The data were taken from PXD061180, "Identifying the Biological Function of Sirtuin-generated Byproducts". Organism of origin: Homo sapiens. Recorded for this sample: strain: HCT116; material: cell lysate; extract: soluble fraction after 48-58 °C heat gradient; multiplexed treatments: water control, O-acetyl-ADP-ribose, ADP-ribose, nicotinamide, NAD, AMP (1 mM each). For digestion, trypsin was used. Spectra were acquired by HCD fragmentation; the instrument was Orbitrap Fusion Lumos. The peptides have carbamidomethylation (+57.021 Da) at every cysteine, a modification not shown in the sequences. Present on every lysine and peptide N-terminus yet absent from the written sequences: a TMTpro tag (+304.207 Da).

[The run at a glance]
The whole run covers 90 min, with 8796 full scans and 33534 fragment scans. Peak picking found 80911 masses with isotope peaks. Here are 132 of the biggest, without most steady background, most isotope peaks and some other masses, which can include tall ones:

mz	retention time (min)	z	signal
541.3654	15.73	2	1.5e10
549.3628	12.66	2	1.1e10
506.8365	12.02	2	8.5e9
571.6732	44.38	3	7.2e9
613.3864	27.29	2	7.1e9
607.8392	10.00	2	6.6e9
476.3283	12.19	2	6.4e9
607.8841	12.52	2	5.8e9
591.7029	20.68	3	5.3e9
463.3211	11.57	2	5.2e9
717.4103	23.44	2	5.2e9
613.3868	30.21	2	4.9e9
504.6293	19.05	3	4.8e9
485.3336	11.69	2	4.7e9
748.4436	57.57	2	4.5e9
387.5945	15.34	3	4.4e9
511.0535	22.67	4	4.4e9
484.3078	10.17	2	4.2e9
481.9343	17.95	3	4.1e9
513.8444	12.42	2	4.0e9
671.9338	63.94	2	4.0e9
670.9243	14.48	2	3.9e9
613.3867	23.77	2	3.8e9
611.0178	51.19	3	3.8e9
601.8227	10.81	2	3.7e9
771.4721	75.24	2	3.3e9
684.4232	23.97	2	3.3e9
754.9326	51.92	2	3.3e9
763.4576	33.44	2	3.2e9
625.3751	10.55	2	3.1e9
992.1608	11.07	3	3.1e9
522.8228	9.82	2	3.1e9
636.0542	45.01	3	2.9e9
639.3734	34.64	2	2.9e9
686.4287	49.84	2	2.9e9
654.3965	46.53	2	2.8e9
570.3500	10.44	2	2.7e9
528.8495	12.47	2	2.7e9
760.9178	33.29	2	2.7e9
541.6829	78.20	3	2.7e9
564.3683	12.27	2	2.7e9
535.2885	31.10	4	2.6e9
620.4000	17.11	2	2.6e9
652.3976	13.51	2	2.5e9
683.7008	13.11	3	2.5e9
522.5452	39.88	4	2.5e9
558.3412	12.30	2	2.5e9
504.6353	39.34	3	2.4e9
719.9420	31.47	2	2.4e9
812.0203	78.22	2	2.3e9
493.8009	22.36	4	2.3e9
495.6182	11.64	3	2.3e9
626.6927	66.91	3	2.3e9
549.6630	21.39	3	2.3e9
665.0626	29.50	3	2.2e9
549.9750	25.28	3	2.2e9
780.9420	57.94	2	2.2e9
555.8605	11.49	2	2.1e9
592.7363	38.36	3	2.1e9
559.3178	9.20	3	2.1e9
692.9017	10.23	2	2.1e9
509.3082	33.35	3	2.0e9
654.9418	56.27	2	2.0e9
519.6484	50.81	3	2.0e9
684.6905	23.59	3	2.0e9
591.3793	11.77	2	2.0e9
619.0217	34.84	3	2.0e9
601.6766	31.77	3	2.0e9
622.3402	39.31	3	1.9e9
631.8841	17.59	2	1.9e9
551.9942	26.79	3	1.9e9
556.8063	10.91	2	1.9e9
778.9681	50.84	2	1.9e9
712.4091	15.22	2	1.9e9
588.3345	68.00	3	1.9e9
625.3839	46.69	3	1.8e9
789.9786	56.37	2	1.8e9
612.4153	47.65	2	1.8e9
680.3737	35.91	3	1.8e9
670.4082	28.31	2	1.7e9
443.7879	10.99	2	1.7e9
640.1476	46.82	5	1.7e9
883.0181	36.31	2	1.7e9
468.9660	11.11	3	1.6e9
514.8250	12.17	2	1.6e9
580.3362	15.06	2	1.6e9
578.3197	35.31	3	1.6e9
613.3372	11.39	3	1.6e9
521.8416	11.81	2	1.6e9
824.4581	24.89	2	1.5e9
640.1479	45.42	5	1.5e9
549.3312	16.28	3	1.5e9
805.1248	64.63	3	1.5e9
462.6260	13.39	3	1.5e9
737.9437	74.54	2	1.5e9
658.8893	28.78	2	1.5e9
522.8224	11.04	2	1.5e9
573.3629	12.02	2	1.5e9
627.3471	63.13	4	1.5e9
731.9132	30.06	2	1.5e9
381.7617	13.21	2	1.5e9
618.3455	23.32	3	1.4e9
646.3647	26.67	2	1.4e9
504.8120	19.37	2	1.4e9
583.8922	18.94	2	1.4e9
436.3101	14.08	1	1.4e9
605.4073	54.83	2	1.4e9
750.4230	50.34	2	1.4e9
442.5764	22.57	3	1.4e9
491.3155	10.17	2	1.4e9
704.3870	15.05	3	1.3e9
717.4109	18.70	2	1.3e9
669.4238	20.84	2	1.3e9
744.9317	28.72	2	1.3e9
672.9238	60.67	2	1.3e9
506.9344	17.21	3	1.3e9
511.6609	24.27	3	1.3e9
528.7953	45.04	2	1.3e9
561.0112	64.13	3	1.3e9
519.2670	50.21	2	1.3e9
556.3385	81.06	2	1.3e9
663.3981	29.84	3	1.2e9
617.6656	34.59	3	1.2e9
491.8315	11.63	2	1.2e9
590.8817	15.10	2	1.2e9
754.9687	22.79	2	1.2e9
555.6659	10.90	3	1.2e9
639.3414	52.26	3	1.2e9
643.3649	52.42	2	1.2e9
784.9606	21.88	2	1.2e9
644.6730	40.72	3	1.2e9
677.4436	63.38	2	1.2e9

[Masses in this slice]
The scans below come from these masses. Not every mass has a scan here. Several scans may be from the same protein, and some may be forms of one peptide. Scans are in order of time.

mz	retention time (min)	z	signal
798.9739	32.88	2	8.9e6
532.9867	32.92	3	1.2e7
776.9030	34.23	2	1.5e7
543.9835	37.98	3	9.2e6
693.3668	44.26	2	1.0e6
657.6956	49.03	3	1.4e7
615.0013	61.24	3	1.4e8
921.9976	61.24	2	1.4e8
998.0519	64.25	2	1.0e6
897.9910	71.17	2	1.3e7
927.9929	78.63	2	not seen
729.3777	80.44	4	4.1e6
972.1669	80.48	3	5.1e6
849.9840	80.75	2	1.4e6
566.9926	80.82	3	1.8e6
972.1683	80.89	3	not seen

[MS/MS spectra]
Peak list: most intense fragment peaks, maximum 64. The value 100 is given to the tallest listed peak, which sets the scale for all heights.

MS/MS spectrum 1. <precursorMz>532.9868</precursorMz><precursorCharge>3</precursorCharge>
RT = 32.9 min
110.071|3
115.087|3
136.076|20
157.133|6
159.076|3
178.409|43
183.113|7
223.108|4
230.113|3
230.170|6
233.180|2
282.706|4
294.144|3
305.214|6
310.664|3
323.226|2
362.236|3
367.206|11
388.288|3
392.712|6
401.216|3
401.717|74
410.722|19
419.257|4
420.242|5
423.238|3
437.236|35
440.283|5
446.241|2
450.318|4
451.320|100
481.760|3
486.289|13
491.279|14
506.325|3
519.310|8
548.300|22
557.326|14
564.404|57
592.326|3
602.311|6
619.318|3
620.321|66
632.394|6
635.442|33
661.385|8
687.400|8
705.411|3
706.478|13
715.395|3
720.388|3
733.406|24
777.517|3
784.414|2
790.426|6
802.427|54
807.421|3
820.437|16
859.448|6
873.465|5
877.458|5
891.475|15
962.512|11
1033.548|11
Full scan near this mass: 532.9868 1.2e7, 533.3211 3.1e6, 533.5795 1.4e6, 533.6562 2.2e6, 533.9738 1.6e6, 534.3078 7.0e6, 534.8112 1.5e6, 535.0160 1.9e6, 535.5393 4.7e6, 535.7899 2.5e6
Possible peptides:
#1 GEELSAAAIK - 0.99
Fragment matches: internal SA at 159.076, internal SAA at 230.113, y2++ at 282.706, whole tag at 305.214, b1+ at 362.236, y1+ at 451.320, b2+ at 491.279, y2+ at 564.404, a3+ at 592.326, b3-H2O+ at 602.311, b3+ at 620.321, y3+ at 635.442, a4+ at 705.411, y4+ at 706.478, b4-H2O+ at 715.395, b4+ at 733.406, y5+ at 777.517, b5-H2O+ at 802.427, b5+ at 820.437, b6-H2O+ at 873.465, b6+ at 891.475, b7+ at 962.512, b8+ at 1033.548

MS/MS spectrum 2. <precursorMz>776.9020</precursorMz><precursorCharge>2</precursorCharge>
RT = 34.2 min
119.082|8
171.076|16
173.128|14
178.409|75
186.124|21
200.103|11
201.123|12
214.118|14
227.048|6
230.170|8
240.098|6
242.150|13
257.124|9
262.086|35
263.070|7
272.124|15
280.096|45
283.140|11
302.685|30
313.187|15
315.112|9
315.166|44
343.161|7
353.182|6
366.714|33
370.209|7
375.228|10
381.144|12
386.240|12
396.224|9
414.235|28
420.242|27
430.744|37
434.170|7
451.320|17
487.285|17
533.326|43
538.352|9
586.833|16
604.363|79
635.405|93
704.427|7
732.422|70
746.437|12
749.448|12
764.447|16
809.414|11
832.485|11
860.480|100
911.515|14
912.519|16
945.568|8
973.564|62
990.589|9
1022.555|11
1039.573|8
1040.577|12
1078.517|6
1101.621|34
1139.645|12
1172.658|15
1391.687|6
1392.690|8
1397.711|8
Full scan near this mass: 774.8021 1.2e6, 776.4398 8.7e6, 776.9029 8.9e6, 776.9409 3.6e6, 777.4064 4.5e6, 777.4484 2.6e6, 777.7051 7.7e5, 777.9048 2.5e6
Possible peptides:
#1 DIAQQLQATCT - 0.99
Fragment matches: y2-H2O+ at 262.086, y2+ at 280.096, internal IAQ at 313.187, internal QQL at 370.209, y3+ at 381.144, internal LQAT at 414.235, b1+ at 420.242, y4-H2O+ at 434.170, b2+ at 533.326, b3+ at 604.363, a4+ at 704.427, b4+ at 732.422, a5+ at 832.485, b5+ at 860.480, a6+ at 945.568, b6+ at 973.564, b7+ at 1101.621, b8+ at 1172.658

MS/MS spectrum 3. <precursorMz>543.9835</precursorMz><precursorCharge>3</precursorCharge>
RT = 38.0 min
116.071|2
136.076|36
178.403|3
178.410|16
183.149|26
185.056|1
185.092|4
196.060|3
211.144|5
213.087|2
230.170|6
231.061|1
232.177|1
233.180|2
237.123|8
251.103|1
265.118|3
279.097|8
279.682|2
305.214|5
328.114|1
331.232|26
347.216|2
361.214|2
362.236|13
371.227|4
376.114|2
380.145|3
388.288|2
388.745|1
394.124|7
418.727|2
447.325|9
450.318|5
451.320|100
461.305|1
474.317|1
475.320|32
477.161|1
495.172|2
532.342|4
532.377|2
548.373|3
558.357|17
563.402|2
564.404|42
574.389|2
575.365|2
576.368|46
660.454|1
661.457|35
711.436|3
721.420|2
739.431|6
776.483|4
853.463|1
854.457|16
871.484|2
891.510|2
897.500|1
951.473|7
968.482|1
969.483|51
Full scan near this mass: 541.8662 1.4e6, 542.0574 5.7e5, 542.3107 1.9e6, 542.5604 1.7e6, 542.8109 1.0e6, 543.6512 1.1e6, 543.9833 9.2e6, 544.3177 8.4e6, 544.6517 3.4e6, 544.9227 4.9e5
Possible peptides:
#1 GITYDDPIK - 0.99
Fragment matches: imm(Y) at 136.076, internal PI-CO at 183.149, internal DP-CO at 185.092, internal PI at 211.144, internal DP at 213.087, internal DD at 231.061, internal TY-CO at 237.123, internal YD-CO at 251.103, internal TY at 265.118, internal YD at 279.097, whole tag at 305.214, internal DDP at 328.114, y3++ at 331.232, b1+ at 362.236, internal TYD at 380.145, y4++ at 388.745, internal YDD at 394.124, a2+ at 447.325, y1+ at 451.320, b2+ at 475.320, internal TYDD at 495.172, a3+ at 548.373, b3-H2O+ at 558.357, y2+ at 564.404, b3+ at 576.368, y3+ at 661.457, a4+ at 711.436, b4-H2O+ at 721.420, b4+ at 739.431, y4+ at 776.483, b5+ at 854.457, y5+ at 891.510, b6-H2O+ at 951.473, b6+ at 969.483

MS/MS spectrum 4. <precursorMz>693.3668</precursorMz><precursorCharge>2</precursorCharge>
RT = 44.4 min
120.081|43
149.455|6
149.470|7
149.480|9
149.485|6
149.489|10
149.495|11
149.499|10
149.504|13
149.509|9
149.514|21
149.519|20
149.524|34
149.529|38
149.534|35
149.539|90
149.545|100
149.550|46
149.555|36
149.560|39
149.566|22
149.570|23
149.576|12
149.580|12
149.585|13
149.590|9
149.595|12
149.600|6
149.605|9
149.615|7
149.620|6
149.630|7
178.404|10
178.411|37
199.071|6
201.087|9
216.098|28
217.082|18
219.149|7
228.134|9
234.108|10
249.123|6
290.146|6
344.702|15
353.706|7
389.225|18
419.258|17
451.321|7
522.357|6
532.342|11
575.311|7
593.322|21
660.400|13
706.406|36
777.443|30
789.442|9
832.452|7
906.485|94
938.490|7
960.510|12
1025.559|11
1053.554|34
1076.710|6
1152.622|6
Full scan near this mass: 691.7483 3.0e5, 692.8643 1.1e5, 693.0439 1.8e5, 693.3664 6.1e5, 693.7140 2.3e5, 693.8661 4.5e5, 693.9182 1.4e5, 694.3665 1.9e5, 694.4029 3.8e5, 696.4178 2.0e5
Possible peptides:
#1 NSSLAEFVQS - 0.99
Fragment matches: imm(F) at 120.081, y2-H2O+ at 216.098, y2-NH3+ at 217.082, y2+ at 234.108, b1+ at 419.258, b3-H2O+ at 575.311, b3+ at 593.322, b4+ at 706.406, b5+ at 777.443, b6+ at 906.485, a7+ at 1025.559, b7+ at 1053.554, b8+ at 1152.622

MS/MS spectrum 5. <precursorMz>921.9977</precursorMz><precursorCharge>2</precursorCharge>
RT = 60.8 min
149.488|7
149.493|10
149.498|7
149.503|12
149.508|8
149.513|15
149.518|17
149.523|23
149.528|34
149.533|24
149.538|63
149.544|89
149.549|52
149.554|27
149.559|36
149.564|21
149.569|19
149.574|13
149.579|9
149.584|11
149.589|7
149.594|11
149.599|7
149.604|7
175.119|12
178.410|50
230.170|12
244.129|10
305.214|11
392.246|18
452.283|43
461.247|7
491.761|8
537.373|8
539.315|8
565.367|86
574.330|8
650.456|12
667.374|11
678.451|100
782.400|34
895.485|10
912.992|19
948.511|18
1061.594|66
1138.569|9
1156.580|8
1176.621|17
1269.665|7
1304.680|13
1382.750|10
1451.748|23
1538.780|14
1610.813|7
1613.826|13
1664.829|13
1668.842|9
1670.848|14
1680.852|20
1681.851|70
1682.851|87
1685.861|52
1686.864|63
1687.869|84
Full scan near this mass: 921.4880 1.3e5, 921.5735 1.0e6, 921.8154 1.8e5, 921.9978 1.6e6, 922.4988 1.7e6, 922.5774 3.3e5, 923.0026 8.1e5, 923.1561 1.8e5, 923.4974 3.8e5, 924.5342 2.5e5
Possible peptides:
#1 SFQDLSSSILAQSR - 0.99
Fragment matches: y1+ at 175.119, whole tag at 305.214, b1+ at 392.246, y4+ at 461.247, b2+ at 539.315, y5+ at 574.330, b3+ at 667.374, b4+ at 782.400, b5+ at 895.485, precursor-H2O++ at 912.992, y9+ at 948.511, y10+ at 1061.594, b8-H2O+ at 1138.569, b8+ at 1156.580, y11+ at 1176.621, b9+ at 1269.665, y12+ at 1304.680, b10+ at 1382.750, y13+ at 1451.748

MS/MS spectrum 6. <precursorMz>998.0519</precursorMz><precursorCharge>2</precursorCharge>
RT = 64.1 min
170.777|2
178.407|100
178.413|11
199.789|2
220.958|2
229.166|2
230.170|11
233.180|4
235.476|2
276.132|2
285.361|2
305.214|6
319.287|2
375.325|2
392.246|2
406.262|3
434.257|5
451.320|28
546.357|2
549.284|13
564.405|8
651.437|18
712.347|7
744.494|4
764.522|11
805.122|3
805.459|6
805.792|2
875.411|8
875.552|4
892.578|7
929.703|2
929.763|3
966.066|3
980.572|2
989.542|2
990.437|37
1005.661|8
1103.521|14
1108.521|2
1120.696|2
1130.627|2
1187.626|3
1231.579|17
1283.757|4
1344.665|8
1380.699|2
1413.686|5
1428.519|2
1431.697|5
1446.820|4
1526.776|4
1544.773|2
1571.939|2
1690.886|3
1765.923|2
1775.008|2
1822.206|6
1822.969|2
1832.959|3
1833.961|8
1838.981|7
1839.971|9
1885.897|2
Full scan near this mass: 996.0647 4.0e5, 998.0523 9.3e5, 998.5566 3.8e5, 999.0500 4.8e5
Possible peptides:
#1 EDYYDIQLSIK - 0.99
Fragment matches: whole tag at 305.214, a1+ at 406.262, b1+ at 434.257, y1+ at 451.320, b2+ at 549.284, y2+ at 564.405, y3+ at 651.437, b3+ at 712.347, y4+ at 764.522, b4+ at 875.411, y5-NH3+ at 875.552, y5+ at 892.578, precursor-NH3++ at 989.542, b5+ at 990.437, y6+ at 1005.661, b6+ at 1103.521, y7+ at 1120.696, b7+ at 1231.579, y8+ at 1283.757, b8+ at 1344.665, b9-H2O+ at 1413.686, b9+ at 1431.697, y9+ at 1446.820, b10-H2O+ at 1526.776, b10+ at 1544.773

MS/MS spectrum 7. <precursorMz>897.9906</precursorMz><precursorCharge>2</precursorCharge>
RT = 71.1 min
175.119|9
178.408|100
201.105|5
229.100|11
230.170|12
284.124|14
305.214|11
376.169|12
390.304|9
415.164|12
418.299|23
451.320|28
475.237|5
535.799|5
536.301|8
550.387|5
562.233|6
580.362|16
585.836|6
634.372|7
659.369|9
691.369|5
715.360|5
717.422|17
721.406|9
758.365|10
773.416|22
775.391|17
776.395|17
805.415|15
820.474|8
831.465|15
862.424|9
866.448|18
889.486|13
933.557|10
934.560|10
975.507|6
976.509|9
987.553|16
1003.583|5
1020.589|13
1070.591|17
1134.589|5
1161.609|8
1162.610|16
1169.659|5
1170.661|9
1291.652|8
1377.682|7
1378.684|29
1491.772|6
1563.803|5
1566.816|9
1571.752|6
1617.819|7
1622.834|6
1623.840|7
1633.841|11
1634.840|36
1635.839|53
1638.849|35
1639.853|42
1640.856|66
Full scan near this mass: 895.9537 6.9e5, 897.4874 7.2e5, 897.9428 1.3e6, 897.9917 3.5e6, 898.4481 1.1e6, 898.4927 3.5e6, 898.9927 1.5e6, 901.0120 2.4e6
Possible peptides:
#1 LSESVLSPPCFVR - 0.99
Fragment matches: y1+ at 175.119, whole tag at 305.214, a1+ at 390.304, b1+ at 418.299, b3+ at 634.372, b4+ at 721.406, y6-NH3+ at 758.365, y6+ at 775.391, b5+ at 820.474, y7+ at 862.424, b6+ at 933.557, b6+ iso1 at 934.560, y8+ at 975.507, b7+ at 1020.589, y10+ at 1161.609, y12+ at 1377.682

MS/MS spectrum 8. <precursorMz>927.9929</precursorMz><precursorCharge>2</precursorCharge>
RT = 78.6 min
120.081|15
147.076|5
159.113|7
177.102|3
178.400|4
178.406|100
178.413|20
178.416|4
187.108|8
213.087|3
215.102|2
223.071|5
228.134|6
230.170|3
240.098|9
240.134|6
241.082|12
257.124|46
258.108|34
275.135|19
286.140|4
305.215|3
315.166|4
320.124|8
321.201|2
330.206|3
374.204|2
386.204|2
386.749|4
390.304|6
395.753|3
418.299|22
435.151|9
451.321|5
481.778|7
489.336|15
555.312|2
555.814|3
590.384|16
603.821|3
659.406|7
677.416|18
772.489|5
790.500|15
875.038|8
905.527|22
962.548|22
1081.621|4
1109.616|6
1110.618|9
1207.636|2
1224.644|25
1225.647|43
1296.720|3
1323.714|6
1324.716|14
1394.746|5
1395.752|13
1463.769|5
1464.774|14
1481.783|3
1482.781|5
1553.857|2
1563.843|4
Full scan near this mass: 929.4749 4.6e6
Possible peptides:
#1 IATSLDGFDVASVQQ - 0.99
Fragment matches: imm(F) at 120.081, y1+ at 147.076, y2-H2O+ at 257.124, y2-NH3+ at 258.108, y2+ at 275.135, internal LDG at 286.140, whole tag at 305.215, internal SVQ at 315.166, internal DGF at 320.124, y3+ at 374.204, internal ASVQ at 386.204, a1+ at 390.304, b1+ at 418.299, internal DGFD at 435.151, b2+ at 489.336, b3+ at 590.384, b4-H2O+ at 659.406, b4+ at 677.416, b5-H2O+ at 772.489, b5+ at 790.500, b6+ at 905.527, b7+ at 962.548, a8+ at 1081.621, b8+ at 1109.616, b9+ at 1224.644, b10+ at 1323.714, b11+ at 1394.746, b12-H2O+ at 1463.769, b12+ at 1481.783, b12+ iso1 at 1482.781

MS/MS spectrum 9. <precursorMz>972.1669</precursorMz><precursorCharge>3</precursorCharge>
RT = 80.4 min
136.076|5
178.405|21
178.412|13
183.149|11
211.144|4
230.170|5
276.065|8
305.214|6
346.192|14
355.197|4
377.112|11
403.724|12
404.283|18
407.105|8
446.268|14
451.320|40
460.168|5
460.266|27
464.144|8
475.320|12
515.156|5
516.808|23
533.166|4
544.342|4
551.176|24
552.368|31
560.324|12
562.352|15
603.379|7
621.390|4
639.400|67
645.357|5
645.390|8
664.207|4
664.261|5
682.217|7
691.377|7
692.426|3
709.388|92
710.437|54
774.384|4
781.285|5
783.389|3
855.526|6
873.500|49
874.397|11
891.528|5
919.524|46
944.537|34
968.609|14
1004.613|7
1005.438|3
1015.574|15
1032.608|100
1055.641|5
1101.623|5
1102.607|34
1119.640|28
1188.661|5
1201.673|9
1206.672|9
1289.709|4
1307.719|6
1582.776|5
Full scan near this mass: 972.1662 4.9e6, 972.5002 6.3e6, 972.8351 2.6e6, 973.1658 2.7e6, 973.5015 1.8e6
Possible peptides:
#1 VASM(ox)PLISSTCDMVSAAYASTK - 0.99
Fragment matches: imm(Y) at 136.076, internal PL-CO at 183.149, internal PL at 211.144, internal CD at 276.065, whole tag at 305.214, internal TCD at 377.112, b1+ at 404.283, internal CDM at 407.105, y1+ at 451.320, internal STCD at 464.144, b2+ at 475.320, b3-H2O+ at 544.342, y2+ at 552.368, b3+ at 562.352, y3-H2O+ at 621.390, y3+ at 639.400, b4-CH4SO+ at 645.390, b4-H2O+ at 691.377, y4-H2O+ at 692.426, b4+ at 709.388, y4+ at 710.437, b6-CH4SO+ at 855.526, y5+ at 873.500, a6+ at 891.528, b6+ at 919.524, y6+ at 944.537, b7-CH4SO+ at 968.609, a7+ at 1004.613, y7+ at 1015.574, b7+ at 1032.608, b8-CH4SO+ at 1055.641, b8-H2O+ at 1101.623, y8+ at 1102.607, b8+ at 1119.640, b9-H2O+ at 1188.661, y9+ at 1201.673, b9+ at 1206.672, b10-H2O+ at 1289.709, b10+ at 1307.719, b12+ at 1582.776

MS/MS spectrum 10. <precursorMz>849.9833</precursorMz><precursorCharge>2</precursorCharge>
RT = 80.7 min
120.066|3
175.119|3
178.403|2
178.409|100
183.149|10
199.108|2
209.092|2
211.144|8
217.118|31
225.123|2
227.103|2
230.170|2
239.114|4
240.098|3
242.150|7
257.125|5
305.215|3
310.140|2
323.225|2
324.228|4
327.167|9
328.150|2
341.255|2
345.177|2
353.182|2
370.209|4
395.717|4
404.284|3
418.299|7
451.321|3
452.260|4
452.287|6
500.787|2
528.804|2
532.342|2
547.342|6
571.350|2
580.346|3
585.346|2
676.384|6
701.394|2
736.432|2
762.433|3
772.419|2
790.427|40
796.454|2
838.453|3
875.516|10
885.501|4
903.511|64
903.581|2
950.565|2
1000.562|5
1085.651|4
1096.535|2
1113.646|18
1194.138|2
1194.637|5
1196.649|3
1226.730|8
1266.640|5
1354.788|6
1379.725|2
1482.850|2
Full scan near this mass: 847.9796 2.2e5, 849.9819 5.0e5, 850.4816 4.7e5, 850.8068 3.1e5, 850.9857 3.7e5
Possible peptides:
#1 LEENLPILQQPT - 0.99
Fragment matches: y1+ at 120.066, internal LP-CO at 183.149, y2-H2O+ at 199.108, internal LP at 211.144, y2+ at 217.118, internal LQ at 242.150, internal QQ at 257.125, whole tag at 305.215, internal LPI at 324.228, y3-H2O+ at 327.167, y3-NH3+ at 328.150, y3+ at 345.177, internal LQQ at 370.209, b1+ at 418.299, internal PILQ at 452.287, b2+ at 547.342, internal PILQQ at 580.346, b3+ at 676.384, a4+ at 762.433, b4-H2O+ at 772.419, b4+ at 790.427, y7+ at 796.454, a5+ at 875.516, b5-H2O+ at 885.501, b5+ at 903.511, b6+ at 1000.562, a7+ at 1085.651, b7+ at 1113.646, b8+ at 1226.730, b9+ at 1354.788, b10+ at 1482.850

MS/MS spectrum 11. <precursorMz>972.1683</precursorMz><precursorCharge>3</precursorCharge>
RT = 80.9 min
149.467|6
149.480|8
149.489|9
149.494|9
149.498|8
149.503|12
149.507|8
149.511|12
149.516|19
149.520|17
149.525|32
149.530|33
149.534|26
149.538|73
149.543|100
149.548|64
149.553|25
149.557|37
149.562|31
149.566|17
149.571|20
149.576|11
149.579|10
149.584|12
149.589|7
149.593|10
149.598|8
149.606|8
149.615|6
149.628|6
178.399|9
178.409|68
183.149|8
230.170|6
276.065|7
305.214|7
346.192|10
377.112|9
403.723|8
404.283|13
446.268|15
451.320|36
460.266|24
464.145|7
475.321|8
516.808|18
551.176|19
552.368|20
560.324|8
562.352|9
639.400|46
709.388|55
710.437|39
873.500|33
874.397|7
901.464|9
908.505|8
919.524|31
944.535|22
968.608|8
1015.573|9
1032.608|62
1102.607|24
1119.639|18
Same precursor as scan 9 and at about the same time. Recurring here: that scan's y1+, y2+, y3+, y4+, y5+, y6+, y7+ and y8+.
Possible peptides:
#1 VASM(ox)PLISSTCDMVSAAYASTK - 0.99
Fragment matches: whole tag at 305.214, internal TCD at 377.112, b1+ at 404.283, y1+ at 451.320, internal STCD at 464.145, b2+ at 475.321, y2+ at 552.368, b3+ at 562.352, y3+ at 639.400, b4+ at 709.388, y4+ at 710.437, y5+ at 873.500, b6+ at 919.524, y6+ at 944.535, b7-CH4SO+ at 968.608, y7+ at 1015.573, b7+ at 1032.608, y8+ at 1102.607, b8+ at 1119.639

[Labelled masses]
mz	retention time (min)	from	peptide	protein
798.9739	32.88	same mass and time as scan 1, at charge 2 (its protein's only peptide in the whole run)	GEELSAAAIK	LDLRAP1 (rests on one peptide)
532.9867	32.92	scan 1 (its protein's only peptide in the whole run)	GEELSAAAIK	LDLRAP1 (rests on one peptide)
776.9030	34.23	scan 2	DIAQQLQATCT	PLIN3
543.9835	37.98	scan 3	GITYDDPIK	DDX41
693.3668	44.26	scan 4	NSSLAEFVQS	USP7
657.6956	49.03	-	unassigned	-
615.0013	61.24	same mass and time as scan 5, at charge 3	SFQDLSSSILAQSR	PLIN3
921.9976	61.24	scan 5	SFQDLSSSILAQSR	PLIN3
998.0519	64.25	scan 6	EDYYDIQLSIK	USP7
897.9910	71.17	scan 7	LSESVLSPPCFVR	USP7
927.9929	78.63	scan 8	IATSLDGFDVASVQQ	PLIN3
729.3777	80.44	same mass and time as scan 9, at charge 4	VASM(ox)PLISSTCDMVSAAYASTK	PLIN3
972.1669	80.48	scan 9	VASM(ox)PLISSTCDMVSAAYASTK	PLIN3
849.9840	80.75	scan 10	LEENLPILQQPT	PLIN3
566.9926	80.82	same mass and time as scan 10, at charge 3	LEENLPILQQPT	PLIN3
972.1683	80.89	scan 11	VASM(ox)PLISSTCDMVSAAYASTK	PLIN3

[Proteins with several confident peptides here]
- Scans 2, 5, 8, 9, 10 and 11: 5 peptides of Perilipin-3 (PLIN3, O60664). These scans cover residues 29-50, 103-114, 214-228, 332-342 and 378-391 of its 434 residues.
- Scans 4, 6 and 7: 3 peptides of Ubiquitin carboxyl-terminal hydrolase 7 (USP7, Q93009). These scans cover residues 81-93, 345-355 and 599-608 of its 1102 residues.